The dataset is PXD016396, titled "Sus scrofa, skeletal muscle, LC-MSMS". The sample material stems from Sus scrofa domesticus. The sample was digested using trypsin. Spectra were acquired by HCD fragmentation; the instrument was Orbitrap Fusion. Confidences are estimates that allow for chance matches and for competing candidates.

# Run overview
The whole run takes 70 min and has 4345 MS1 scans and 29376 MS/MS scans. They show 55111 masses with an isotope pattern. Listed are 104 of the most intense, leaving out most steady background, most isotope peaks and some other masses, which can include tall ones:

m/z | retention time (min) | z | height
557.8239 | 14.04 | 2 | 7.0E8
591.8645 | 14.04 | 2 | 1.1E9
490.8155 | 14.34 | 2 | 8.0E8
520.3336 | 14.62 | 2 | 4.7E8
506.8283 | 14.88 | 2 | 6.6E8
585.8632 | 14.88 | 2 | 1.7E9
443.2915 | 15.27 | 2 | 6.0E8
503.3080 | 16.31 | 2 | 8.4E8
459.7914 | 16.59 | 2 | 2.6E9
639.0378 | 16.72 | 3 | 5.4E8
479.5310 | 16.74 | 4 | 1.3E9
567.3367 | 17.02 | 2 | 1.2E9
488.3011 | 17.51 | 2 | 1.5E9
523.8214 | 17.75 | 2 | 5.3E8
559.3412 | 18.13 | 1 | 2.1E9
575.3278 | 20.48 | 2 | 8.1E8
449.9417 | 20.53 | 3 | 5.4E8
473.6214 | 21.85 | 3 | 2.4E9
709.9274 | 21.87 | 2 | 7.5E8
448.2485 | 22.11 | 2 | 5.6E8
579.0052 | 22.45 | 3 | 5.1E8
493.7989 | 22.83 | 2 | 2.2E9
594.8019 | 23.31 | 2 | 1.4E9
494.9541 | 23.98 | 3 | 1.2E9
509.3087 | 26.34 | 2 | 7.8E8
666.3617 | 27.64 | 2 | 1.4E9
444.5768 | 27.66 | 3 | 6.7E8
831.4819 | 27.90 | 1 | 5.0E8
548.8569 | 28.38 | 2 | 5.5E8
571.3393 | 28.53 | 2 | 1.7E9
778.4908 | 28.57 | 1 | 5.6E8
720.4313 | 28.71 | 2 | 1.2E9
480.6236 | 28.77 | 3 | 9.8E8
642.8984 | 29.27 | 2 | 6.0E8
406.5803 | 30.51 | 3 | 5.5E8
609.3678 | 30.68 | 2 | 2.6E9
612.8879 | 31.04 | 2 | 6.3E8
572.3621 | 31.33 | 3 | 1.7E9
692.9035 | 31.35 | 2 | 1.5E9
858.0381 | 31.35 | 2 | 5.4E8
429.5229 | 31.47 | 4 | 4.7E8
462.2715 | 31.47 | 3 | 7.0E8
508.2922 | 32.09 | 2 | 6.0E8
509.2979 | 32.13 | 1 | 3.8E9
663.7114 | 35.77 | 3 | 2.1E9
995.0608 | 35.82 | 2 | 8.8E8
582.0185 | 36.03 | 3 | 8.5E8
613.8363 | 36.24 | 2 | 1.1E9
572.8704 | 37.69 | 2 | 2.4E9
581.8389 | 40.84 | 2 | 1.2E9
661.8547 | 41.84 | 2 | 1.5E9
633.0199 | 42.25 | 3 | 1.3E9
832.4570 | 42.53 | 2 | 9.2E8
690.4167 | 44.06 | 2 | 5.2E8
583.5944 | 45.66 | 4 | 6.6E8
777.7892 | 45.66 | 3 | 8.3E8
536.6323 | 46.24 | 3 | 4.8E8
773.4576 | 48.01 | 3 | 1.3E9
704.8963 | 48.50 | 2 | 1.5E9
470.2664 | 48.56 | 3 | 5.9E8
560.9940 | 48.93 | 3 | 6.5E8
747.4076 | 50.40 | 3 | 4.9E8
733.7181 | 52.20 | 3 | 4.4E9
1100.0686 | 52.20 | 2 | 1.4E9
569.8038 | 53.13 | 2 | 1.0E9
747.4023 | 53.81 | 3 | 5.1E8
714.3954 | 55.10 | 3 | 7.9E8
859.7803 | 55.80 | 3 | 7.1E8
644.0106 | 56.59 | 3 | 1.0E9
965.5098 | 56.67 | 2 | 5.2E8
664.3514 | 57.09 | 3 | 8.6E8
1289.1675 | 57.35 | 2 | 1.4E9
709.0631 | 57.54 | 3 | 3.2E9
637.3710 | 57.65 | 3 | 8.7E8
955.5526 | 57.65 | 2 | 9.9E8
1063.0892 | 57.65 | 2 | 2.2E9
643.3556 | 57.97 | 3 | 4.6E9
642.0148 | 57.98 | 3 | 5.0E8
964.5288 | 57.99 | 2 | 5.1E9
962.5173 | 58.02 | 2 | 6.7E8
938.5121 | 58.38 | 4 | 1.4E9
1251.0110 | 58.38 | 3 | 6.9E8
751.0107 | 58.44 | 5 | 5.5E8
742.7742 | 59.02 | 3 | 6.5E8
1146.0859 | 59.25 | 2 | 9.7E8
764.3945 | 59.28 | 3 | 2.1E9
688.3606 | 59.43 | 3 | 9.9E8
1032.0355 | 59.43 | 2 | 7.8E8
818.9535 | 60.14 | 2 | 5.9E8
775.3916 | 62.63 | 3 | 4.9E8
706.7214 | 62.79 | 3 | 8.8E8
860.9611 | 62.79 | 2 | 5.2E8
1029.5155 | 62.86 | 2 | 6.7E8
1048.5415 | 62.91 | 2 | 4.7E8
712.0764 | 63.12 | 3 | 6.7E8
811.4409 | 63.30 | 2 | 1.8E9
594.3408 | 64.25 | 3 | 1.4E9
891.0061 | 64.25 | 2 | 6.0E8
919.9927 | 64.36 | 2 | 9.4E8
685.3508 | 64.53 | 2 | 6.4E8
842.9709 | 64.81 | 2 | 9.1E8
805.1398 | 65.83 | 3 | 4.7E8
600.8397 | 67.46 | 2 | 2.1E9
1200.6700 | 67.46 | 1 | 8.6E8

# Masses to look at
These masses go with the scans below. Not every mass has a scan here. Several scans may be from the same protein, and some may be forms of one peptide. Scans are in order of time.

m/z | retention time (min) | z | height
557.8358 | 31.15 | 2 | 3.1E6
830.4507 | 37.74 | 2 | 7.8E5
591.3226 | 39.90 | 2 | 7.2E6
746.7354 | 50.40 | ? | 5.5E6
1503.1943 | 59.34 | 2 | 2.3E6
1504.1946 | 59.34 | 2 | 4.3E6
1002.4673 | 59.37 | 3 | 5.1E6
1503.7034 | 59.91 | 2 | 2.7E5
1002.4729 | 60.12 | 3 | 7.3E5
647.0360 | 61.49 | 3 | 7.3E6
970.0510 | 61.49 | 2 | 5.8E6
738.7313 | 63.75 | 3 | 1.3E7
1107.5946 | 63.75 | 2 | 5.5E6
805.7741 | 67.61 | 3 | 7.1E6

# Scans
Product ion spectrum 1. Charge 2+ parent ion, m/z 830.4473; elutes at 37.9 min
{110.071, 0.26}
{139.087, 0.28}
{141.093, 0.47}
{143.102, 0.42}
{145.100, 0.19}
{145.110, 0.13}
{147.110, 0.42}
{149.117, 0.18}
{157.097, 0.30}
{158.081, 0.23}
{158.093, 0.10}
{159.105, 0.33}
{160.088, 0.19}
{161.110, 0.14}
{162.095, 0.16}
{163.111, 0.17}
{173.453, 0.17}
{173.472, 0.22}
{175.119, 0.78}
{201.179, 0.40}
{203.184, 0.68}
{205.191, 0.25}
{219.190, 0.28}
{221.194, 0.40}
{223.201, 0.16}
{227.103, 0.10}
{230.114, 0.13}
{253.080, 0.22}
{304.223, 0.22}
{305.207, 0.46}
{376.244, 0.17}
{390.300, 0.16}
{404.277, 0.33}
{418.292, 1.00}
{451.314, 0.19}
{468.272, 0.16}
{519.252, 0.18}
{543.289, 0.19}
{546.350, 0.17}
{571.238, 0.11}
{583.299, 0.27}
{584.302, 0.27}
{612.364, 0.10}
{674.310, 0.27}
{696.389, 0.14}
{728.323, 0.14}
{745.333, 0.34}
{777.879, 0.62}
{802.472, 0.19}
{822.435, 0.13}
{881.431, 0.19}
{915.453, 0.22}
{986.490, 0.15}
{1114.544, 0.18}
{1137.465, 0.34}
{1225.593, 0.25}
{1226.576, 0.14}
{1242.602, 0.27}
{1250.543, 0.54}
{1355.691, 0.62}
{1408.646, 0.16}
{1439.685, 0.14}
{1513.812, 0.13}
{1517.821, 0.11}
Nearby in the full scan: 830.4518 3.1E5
Sequences that fit: {"(itraq8)-LQQAGLPETQDR": 0.99}
From: Carnosine synthase 1 (CARNS1, F1RUY9)
Fragment ions:
175.12 y1 +R
519.25 y4 +TQD
915.45 y8
986.49 y9 +A
1114.54 y10 +Q
1242.60 y11 +Q
418.29 b1 +(itraq8)-L
546.35 b2 +Q
802.47 b5 +QAG
158.09 y1-NH3
728.32 y6-NH3
1225.59 y11-NH3
390.30 a1
571.24 internal PETQD

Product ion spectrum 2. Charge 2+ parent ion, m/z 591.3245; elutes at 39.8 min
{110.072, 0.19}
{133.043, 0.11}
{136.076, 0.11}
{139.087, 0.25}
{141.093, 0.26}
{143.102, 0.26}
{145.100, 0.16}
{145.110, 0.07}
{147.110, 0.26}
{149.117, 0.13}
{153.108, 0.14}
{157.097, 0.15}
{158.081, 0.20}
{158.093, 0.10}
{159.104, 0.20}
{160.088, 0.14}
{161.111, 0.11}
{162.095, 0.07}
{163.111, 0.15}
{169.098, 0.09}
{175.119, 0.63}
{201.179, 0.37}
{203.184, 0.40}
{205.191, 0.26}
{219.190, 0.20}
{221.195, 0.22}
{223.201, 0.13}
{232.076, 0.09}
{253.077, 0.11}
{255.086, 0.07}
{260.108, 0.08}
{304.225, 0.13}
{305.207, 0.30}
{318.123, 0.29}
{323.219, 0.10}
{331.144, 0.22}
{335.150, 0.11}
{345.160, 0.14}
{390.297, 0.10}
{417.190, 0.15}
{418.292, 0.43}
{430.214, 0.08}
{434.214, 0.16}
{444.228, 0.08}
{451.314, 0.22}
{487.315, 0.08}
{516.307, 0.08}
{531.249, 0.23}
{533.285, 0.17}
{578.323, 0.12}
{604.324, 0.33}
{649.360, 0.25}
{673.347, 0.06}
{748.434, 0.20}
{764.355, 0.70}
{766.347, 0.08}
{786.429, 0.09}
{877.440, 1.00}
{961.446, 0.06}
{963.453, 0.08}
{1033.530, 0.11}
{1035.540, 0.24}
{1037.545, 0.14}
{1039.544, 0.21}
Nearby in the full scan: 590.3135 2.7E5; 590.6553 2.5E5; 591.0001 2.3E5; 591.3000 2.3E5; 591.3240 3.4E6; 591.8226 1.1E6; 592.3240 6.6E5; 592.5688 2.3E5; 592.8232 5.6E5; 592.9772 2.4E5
Sequences that fit: {"(itraq8)-IC(cam)AVVC(cam)R": 0.99}
From: Carnosine synthase 1 (CARNS1, F1RUY9)
Fragment ions:
175.12 y1 +R
335.15 y2 +C(cam)
434.21 y3 +V
533.29 y4 +V
604.32 y5 +A
764.36 y6 +C(cam)
418.29 b1 +(itraq8)-I
578.32 b2 +C(cam)
649.36 b3 +A
748.43 b4 +V
158.09 y1-NH3
318.12 y2-NH3
417.19 y3-NH3
390.30 a1
331.14 internal C(cam)AV
430.21 internal C(cam)AVV
133.04 Imm-C(cam)

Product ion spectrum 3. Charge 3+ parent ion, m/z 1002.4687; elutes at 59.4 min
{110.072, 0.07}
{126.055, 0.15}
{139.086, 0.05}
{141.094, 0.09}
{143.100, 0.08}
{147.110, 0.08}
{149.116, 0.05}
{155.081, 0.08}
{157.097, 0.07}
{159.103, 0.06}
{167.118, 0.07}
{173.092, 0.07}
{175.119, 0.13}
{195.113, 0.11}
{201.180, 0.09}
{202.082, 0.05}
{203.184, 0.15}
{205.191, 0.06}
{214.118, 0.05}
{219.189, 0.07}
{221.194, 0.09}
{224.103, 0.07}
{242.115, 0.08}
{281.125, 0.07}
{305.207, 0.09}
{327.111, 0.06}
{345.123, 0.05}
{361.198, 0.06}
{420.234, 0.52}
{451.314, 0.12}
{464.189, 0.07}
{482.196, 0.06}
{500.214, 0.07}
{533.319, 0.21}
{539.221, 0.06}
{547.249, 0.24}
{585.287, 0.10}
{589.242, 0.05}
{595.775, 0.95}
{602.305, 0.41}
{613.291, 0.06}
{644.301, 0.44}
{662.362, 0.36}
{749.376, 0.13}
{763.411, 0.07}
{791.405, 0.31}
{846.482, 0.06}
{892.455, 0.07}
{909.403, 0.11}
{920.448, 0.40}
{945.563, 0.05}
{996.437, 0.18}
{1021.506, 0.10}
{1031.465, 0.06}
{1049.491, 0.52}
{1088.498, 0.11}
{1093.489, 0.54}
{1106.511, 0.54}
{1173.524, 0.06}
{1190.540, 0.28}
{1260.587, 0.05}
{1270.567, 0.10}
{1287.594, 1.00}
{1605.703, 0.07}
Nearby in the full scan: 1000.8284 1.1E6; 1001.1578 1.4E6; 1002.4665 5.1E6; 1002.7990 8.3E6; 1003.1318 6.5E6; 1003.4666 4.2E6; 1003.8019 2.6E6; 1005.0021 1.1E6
Sequences that fit: {"(itraq8)-DLEEEEGPGSGGSGLPPPSC(cam)FPGSWR": 0.99}
From: Carnosine synthase 1 (CARNS1, F1RUY9)
Fragment ions:
175.12 y1 +R
361.20 y2 +W
602.31 y5 +PGS
749.38 y6 +F
909.40 y7 +C(cam)
996.44 y8 +S
1093.49 y9 +P
547.25 y9 2+
1190.54 y10 +P
595.78 y10 2+
1287.59 y11 +P
644.30 y11 2+
420.23 b1 +(itraq8)-D
533.32 b2 +L
662.36 b3 +E
791.41 b4 +E
920.45 b5 +E
1049.49 b6 +E
1106.51 b7 +G
1260.59 b9 +PG
1605.70 b14
585.29 y5-NH3
1173.52 y10-NH3
1270.57 y11-NH3
1088.50 b7-H2O
763.41 a4
892.46 a5
155.08 internal GP
167.12 internal PP-CO
195.11 internal PP
202.08 internal GSG
224.10 internal PGS-H2O
242.12 internal PGS
327.11 internal PSC(cam)-H2O
345.12 internal PSC(cam)
589.24 internal PPSC(cam)F

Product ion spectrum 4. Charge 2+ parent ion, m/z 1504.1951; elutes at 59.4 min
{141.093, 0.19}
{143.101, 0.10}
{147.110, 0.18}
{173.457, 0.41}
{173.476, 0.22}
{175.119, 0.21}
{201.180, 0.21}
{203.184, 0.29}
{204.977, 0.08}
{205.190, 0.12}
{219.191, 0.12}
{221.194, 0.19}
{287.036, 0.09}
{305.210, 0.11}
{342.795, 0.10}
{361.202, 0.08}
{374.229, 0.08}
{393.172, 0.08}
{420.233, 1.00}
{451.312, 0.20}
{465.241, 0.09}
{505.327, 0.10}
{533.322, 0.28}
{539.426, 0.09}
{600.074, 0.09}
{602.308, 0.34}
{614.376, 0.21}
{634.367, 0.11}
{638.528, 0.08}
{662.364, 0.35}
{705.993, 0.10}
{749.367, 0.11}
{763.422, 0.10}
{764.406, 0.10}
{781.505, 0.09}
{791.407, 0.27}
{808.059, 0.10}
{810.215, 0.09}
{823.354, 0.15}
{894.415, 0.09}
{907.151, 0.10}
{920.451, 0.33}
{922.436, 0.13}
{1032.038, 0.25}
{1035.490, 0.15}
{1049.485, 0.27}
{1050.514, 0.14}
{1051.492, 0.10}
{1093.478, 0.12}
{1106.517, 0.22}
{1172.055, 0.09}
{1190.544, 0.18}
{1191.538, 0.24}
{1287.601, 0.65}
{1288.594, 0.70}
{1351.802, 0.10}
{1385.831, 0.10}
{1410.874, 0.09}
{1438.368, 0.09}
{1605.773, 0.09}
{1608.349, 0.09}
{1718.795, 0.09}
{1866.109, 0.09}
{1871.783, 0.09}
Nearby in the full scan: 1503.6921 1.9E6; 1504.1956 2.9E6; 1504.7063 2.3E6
Sequences that fit: {"(itraq8)-DLEEEEGPGSGGSGLPPPSC(cam)FPGSWR selected as M+2": 0.99}
From: Carnosine synthase 1 (CARNS1, F1RUY9)
Fragment ions:
175.12 y1 +R
361.20 y2 +W
602.31 y5 +PGS
749.37 y6 +F
1093.48 y9 +PSC(cam)
1190.54 y10 +P
1287.60 y11 +P
420.23 b1 +(itraq8)-D
533.32 b2 +L
662.36 b3 +E
791.41 b4 +E
920.45 b5 +E
1049.49 b6 +E
1106.52 b7 +G
1718.80 b15
505.33 a2
634.37 a3
305.21 tag ion
1191.54 y10 iso1
1288.59 y11 iso1

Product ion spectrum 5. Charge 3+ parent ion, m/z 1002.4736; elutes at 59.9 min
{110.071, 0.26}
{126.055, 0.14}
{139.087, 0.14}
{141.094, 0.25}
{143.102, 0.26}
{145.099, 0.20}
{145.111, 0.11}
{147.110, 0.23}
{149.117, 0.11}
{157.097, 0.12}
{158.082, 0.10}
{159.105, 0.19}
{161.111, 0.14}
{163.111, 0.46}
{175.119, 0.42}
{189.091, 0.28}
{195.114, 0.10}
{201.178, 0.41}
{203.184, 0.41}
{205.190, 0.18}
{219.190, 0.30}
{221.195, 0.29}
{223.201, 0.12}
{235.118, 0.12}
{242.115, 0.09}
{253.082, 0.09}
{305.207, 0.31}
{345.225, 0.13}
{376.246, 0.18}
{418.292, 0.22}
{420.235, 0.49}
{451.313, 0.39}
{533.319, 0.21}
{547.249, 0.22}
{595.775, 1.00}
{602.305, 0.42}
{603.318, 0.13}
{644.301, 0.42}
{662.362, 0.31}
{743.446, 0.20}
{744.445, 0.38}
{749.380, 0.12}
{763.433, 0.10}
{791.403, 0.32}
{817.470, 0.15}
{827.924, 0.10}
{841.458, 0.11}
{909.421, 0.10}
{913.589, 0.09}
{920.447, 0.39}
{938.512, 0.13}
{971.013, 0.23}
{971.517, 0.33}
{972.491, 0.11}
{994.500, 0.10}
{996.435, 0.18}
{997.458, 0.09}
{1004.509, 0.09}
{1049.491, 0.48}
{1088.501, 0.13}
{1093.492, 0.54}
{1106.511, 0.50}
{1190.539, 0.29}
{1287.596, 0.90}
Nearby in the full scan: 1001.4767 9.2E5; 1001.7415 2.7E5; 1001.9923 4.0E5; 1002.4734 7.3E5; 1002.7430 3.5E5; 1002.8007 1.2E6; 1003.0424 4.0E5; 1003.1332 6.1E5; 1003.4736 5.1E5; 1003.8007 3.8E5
Same precursor as scan 3 and at about the same time. Recurring here: that scan's y7, y8, y9, y9 2+, y10, y10 2+, y11 and y11 2+.
Sequences that fit: {"(itraq8)-DLEEEEGPGSGGSGLPPPSC(cam)FPGSWR": 0.90}
From: Carnosine synthase 1 (CARNS1, F1RUY9)
Fragment ions:
175.12 y1 +R
602.31 y5
749.38 y6 +F
909.42 y7 +C(cam)
996.44 y8 +S
1093.49 y9 +P
547.25 y9 2+
1190.54 y10 +P
595.78 y10 2+
1287.60 y11 +P
644.30 y11 2+
420.24 b1 +(itraq8)-D
533.32 b2 +L
662.36 b3 +E
791.40 b4 +E
920.45 b5 +E
1049.49 b6 +E
1106.51 b7 +G
1088.50 b7-H2O
195.11 internal PP
242.12 internal PGS

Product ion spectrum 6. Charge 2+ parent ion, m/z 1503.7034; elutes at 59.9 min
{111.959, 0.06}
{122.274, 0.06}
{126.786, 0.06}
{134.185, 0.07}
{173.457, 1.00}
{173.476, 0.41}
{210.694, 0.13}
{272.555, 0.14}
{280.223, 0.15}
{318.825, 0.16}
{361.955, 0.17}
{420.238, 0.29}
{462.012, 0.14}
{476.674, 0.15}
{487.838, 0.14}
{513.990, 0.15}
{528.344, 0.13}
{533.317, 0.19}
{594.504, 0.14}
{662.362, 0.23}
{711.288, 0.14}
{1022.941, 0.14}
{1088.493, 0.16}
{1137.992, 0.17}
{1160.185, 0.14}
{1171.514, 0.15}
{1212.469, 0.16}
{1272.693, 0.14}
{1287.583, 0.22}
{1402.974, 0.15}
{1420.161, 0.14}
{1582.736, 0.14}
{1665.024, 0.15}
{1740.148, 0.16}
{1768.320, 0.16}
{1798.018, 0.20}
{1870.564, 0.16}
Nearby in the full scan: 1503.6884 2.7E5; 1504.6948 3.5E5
Sequences that fit: {"(itraq8)-DLEEEEGPGSGGSGLPPPSC(cam)FPGSWR selected as M+1": 0.60, "anything else": 0.40}
From: Carnosine synthase 1 (CARNS1, F1RUY9), if the peptide is right
Fragment ions:
1287.58 y11
420.24 b1 +(itraq8)-D
533.32 b2 +L
662.36 b3 +E
1088.49 b7-H2O

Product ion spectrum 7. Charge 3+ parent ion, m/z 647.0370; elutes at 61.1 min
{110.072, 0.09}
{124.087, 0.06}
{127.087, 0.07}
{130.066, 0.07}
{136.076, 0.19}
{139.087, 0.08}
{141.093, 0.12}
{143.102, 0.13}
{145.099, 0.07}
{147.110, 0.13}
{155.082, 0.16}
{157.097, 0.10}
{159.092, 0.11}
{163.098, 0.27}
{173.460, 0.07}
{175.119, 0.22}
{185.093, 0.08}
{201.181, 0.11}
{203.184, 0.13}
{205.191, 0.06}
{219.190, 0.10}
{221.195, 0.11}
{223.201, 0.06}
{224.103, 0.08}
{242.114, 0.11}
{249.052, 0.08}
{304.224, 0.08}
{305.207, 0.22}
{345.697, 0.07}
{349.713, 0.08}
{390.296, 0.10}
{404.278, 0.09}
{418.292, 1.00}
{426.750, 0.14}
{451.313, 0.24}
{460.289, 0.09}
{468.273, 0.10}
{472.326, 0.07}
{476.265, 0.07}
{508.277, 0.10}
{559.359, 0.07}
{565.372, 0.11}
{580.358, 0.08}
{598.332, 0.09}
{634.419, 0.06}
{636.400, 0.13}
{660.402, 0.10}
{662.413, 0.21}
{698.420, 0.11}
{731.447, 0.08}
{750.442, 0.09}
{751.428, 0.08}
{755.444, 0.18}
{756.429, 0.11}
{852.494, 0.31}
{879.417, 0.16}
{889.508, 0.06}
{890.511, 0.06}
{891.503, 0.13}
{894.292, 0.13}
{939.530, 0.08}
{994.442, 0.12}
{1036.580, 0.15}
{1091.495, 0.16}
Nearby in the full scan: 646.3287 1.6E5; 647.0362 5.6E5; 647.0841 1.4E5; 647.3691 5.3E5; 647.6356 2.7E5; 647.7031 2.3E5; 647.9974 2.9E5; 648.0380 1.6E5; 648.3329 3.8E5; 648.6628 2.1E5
Sequences that fit: {"(itraq8)-LPFPGSPSPGPELALR": 0.99}
From: Carnosine synthase 1 (CARNS1, F1RUY9)
Fragment ions:
175.12 y1 +R
472.33 y4 +LAL
698.42 y6 +PE
349.71 y6 2+
755.44 y7 +G
852.49 y8 +P
426.75 y8 2+
939.53 y9 +S
1036.58 y10 +P
418.29 b1 +(itraq8)-L
662.41 b3 +PF
634.42 a3
224.10 internal PGS-H2O
242.11 internal PGS
Likely also present: (itraq8)-IFANTPDSGC(cam)VLGMR, charge 3, m/z 648.00; its peaks: y4 476.27, b3 636.40, b4 750.44, y8 879.42, y9 994.44, y10 1091.50

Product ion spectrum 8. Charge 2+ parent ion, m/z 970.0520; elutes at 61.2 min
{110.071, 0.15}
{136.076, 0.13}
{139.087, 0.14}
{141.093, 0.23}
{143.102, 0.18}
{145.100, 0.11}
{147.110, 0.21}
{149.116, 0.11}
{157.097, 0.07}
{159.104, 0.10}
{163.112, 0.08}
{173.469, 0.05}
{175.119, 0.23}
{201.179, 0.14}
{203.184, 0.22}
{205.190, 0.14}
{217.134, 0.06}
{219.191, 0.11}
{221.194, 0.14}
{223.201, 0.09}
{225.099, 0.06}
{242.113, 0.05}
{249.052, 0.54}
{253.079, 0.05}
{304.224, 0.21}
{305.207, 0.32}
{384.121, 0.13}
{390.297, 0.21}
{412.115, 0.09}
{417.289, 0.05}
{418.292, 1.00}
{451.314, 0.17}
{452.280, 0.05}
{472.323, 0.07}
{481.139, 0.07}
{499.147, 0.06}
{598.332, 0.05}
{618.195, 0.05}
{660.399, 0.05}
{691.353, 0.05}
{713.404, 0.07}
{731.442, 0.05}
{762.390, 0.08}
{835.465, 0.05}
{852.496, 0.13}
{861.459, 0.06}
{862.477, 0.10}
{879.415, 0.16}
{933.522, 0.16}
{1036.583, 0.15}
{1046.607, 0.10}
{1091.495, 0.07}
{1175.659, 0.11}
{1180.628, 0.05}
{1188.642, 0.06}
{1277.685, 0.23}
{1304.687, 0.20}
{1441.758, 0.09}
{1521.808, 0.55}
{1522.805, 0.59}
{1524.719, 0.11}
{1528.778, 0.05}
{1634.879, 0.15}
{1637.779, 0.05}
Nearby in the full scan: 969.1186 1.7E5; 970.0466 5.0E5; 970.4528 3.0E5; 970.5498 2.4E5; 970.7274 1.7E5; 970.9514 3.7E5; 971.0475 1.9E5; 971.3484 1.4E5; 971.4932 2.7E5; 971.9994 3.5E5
The same neutral mass as scan 7, in a different charge state and at about the same time. The peaks in common include scan 7's b1, y1, y4, y8 and y10.
Sequences that fit: {"(itraq8)-LPFPGSPSPGPELALR": 0.90}
From: Carnosine synthase 1 (CARNS1, F1RUY9)
Fragment ions:
175.12 y1 +R
472.32 y4 +LAL
852.50 y8
1036.58 y10 +PS
1180.63 y12 +GS
1277.69 y13 +P
1521.81 y15 +PF
418.29 b1 +(itraq8)-L
835.47 y8-NH3
390.30 a1
242.11 internal PGS
1522.81 y15 iso1

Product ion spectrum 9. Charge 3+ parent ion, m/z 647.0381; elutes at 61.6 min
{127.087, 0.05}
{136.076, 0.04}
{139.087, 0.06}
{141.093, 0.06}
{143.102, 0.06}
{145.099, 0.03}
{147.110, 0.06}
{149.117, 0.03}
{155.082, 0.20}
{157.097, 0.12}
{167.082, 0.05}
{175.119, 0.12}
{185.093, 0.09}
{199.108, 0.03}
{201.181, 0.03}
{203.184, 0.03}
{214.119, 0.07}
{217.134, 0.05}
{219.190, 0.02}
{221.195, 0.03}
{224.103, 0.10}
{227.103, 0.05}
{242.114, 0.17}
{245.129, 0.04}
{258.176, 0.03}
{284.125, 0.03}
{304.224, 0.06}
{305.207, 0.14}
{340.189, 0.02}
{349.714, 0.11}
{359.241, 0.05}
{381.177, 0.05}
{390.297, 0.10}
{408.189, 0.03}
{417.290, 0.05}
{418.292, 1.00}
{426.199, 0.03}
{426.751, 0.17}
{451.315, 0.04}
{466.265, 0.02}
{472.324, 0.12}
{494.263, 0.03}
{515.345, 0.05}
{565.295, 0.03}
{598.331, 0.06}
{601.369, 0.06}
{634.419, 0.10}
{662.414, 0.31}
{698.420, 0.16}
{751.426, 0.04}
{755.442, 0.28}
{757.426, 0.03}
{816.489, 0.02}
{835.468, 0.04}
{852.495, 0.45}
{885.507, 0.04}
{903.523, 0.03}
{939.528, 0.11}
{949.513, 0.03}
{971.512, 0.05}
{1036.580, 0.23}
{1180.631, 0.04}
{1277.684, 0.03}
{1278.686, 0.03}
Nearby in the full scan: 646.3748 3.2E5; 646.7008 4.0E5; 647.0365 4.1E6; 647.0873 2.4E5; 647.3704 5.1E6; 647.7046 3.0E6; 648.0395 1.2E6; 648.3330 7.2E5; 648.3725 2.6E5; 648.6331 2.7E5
Same neutral mass as scan 8, at another charge and at about the same time. Shared peaks include that scan's y1, y4, y8, y10, y12 and y13.
Sequences that fit: {"(itraq8)-LPFPGSPSPGPELALR": 0.99}
From: Carnosine synthase 1 (CARNS1, F1RUY9)
Fragment ions:
175.12 y1 +R
359.24 y3 +AL
472.32 y4 +L
601.37 y5 +E
698.42 y6 +P
349.71 y6 2+
755.44 y7 +G
852.50 y8 +P
426.75 y8 2+
939.53 y9 +S
1036.58 y10 +P
1180.63 y12 +GS
1277.68 y13 +P
515.35 b2 +(itraq8)-LP
662.41 b3 +F
816.49 b5 +PG
903.52 b6 +S
835.47 y8-NH3
885.51 b6-H2O
634.42 a3
127.09 internal PG-CO
155.08 internal PG
157.10 internal SP-CO
167.08 internal SP-H2O
185.09 internal SP
199.11 internal PE-CO
217.13 internal PF-CO
224.10 internal PGS-H2O
227.10 internal PE
242.11 internal PGS
245.13 internal PF
284.13 internal GPE
340.19 internal PEL
381.18 internal PGPE
426.20 internal PGSPS
494.26 internal PGPEL
565.30 internal PGPELA
1278.69 y13 iso1

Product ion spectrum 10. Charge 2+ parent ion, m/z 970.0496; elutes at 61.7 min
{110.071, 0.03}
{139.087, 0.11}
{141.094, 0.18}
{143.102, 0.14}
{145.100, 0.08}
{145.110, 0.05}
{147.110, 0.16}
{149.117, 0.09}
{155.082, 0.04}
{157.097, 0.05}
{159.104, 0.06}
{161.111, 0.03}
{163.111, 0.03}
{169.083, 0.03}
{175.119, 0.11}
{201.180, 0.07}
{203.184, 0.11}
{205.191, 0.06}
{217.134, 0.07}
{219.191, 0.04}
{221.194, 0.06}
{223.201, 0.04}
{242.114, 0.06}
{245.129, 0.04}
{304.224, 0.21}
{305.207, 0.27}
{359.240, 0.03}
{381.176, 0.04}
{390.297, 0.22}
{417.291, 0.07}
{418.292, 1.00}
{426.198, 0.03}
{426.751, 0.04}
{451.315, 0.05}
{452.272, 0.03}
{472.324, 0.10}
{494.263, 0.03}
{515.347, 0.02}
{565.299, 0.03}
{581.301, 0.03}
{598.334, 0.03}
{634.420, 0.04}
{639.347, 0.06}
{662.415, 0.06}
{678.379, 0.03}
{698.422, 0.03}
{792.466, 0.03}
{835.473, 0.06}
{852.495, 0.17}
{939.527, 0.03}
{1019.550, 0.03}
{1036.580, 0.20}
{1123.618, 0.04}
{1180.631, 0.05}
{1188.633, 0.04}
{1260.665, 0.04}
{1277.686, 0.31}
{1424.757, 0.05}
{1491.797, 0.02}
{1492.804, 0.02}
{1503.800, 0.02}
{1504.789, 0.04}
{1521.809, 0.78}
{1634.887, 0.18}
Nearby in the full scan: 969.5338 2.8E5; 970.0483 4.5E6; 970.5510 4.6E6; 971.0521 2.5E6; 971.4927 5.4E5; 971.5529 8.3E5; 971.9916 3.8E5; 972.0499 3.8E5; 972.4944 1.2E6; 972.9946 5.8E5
The same neutral mass as scan 7, at another charge. Recurring here: scan 7's b3, y1, y4, y6, y8, y8 2+, y9 and y10.
Sequences that fit: {"(itraq8)-LPFPGSPSPGPELALR": 0.99}
From: Carnosine synthase 1 (CARNS1, F1RUY9)
Fragment ions:
175.12 y1 +R
359.24 y3 +AL
472.32 y4 +L
698.42 y6 +PE
852.50 y8 +PG
426.75 y8 2+
939.53 y9 +S
1036.58 y10 +P
1123.62 y11 +S
1180.63 y12 +G
1277.69 y13 +P
639.35 y13 2+
1424.76 y14 +F
1521.81 y15 +P
515.35 b2 +(itraq8)-LP
662.42 b3 +F
835.47 y8-NH3
1019.55 y10-NH3
1260.67 y13-NH3
1503.80 y15-H2O
1504.79 y15-NH3
634.42 a3
155.08 internal PG
217.13 internal PF-CO
242.11 internal PGS
245.13 internal PF
381.18 internal PGPE
426.20 internal PGSPS
494.26 internal PGPEL
565.30 internal PGPELA

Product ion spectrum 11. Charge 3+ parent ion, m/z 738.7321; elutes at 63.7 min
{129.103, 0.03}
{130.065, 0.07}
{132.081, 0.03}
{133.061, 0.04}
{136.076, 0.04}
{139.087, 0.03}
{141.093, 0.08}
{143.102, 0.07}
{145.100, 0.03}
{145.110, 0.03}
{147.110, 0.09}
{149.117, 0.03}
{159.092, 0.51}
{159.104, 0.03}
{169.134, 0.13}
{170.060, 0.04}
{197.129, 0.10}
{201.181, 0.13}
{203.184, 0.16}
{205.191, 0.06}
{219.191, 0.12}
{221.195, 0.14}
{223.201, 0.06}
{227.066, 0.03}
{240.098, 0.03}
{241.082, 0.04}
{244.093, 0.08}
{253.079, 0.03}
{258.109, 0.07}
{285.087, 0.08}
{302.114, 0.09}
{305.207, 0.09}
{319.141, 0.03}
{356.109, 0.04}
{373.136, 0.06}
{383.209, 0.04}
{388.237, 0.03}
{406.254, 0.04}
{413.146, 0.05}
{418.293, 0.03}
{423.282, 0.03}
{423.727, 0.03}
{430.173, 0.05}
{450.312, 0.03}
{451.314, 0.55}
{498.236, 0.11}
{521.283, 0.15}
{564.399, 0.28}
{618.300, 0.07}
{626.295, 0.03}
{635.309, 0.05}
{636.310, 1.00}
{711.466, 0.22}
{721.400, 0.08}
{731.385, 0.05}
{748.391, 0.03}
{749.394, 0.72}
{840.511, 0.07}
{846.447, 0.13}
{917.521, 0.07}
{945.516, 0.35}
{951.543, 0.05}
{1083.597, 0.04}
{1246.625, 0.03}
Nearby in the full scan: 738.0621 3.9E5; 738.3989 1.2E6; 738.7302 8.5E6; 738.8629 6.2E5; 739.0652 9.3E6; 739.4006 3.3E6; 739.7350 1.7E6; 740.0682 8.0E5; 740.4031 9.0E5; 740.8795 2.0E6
Sequences that fit: {"(itraq8)-TDDIPVWDQEFLK(itraq8)": 0.99}
From: S-phase kinase-associated protein 1 (SKP1, A0A8D1KG90)
Fragment ions:
451.31 y1 +K(itraq8)
564.40 y2 +L
711.47 y3 +F
840.51 y4 +E
1083.60 y6 +DQ
406.25 b1 +(itraq8)-T
521.28 b2 +D
636.31 b3 +D
749.39 b4 +I
846.45 b5 +P
945.52 b6 +V
1246.63 b8 +WD
951.54 y5-NH3
618.30 b3-H2O
731.39 b4-H2O
721.40 a4
917.52 a6
169.13 internal PV-CO
197.13 internal PV
240.10 internal QE-H2O
244.09 internal DQ
258.11 internal QE
302.11 internal WD
373.14 internal DQE
383.21 internal PVW
430.17 internal WDQ
159.09 Imm-W

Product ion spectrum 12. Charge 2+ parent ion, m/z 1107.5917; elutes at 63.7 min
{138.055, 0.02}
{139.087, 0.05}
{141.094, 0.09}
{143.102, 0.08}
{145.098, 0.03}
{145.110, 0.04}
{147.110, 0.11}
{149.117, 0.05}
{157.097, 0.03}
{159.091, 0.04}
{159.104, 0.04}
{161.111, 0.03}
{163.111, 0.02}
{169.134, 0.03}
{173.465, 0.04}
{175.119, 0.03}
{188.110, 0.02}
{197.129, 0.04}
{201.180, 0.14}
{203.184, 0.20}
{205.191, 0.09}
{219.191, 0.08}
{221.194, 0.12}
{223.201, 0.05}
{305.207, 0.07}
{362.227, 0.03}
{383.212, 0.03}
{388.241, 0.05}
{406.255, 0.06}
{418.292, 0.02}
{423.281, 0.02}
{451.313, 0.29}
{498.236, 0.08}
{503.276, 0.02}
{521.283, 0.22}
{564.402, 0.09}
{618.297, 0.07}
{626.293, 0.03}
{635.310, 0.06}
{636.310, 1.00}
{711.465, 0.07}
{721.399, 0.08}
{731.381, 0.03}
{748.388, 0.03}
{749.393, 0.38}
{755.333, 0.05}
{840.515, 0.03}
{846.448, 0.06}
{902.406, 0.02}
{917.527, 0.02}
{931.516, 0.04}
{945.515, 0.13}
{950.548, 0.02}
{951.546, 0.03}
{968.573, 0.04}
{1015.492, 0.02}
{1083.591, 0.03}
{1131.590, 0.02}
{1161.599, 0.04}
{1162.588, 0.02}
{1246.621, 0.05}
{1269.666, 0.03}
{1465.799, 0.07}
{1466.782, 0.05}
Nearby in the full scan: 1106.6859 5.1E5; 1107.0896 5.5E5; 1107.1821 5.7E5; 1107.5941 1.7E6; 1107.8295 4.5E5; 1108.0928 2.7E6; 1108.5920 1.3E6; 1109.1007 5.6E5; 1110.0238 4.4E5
Same neutral mass as scan 11, in a different charge state and at about the same time. Shared peaks include that scan's b5, b6, b8, y1, y2, y3, y4 and y6.
Sequences that fit: {"(itraq8)-TDDIPVWDQEFLK(itraq8)": 0.99}
From: S-phase kinase-associated protein 1 (SKP1, A0A8D1KG90)
Fragment ions:
451.31 y1 +K(itraq8)
564.40 y2 +L
711.47 y3 +F
840.52 y4 +E
968.57 y5 +Q
1083.59 y6 +D
1269.67 y7 +W
1465.80 y9 +PV
406.26 b1 +(itraq8)-T
521.28 b2 +D
636.31 b3 +D
749.39 b4 +I
846.45 b5 +P
945.52 b6 +V
1131.59 b7 +W
1246.62 b8 +D
950.55 y5-H2O
951.55 y5-NH3
503.28 b2-H2O
618.30 b3-H2O
731.38 b4-H2O
721.40 a4
169.13 internal PV-CO
197.13 internal PV
626.29 internal PVWDQ
755.33 internal PVWDQE
159.09 Imm-W

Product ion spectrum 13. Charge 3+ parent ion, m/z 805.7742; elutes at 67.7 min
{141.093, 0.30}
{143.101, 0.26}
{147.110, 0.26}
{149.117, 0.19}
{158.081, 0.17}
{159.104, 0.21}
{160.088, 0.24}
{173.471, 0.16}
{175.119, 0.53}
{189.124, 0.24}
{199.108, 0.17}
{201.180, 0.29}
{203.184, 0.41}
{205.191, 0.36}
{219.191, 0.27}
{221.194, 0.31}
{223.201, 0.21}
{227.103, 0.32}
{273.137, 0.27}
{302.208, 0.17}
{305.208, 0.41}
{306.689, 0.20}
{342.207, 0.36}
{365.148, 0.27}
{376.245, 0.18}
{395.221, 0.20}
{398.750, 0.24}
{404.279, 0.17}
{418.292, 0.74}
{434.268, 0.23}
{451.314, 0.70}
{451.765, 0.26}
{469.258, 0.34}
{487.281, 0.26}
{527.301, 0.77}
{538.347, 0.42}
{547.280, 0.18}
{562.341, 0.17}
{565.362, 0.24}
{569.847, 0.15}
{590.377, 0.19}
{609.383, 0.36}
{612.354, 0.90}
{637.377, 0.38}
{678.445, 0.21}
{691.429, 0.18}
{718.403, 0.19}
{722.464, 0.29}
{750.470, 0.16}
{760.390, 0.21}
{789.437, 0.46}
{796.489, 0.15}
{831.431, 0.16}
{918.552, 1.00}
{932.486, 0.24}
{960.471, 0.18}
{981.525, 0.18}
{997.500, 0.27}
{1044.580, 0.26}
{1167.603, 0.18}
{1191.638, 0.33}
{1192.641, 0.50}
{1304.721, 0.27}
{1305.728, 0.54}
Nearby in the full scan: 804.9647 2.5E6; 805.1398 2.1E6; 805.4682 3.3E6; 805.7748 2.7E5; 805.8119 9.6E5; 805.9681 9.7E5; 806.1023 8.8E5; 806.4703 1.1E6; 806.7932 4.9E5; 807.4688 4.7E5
Sequences that fit: {"(itraq8)-AAAEAALAAVQALEAGLSAEQR": 0.90}
From: Carnosine synthase 1 (CARNS1, F1RUY9)
Fragment ions:
175.12 y1 +R
760.39 y7
831.43 y8 +A
960.47 y9 +E
376.25 b1 +(itraq8)-A
718.40 b5
789.44 b6 +A
1044.58 b9 +LAA

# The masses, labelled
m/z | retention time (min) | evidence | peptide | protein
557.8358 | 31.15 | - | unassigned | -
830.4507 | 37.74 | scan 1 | (itraq8)-LQQAGLPETQDR | CARNS1
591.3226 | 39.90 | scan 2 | (itraq8)-IC(cam)AVVC(cam)R | CARNS1
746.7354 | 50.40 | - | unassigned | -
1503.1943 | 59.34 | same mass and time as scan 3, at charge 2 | (itraq8)-DLEEEEGPGSGGSGLPPPSC(cam)FPGSWR | CARNS1
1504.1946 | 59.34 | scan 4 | (itraq8)-DLEEEEGPGSGGSGLPPPSC(cam)FPGSWR selected as M+2 | CARNS1
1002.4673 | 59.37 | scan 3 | (itraq8)-DLEEEEGPGSGGSGLPPPSC(cam)FPGSWR | CARNS1
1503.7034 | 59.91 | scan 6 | (itraq8)-DLEEEEGPGSGGSGLPPPSC(cam)FPGSWR selected as M+1 (uncertain) | CARNS1, if the peptide is right
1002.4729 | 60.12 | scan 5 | (itraq8)-DLEEEEGPGSGGSGLPPPSC(cam)FPGSWR | CARNS1
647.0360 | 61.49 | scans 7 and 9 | (itraq8)-LPFPGSPSPGPELALR | CARNS1
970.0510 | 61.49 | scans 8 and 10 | (itraq8)-LPFPGSPSPGPELALR | CARNS1
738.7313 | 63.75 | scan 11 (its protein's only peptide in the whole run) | (itraq8)-TDDIPVWDQEFLK(itraq8) | SKP1 (rests on one peptide)
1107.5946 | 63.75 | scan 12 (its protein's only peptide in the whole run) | (itraq8)-TDDIPVWDQEFLK(itraq8) | SKP1 (rests on one peptide)
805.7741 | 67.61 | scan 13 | (itraq8)-AAAEAALAAVQALEAGLSAEQR | CARNS1

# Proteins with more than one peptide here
- Scans 1, 2, 3, 4, 5, 7, 8, 9, 10 and 13: 5 peptides of Carnosine synthase 1 (CARNS1, F1RUY9). These scans cover residues 19-44, 75-86, 340-362 and 418-439 of its 951 residues. Scan 6 may belong here too.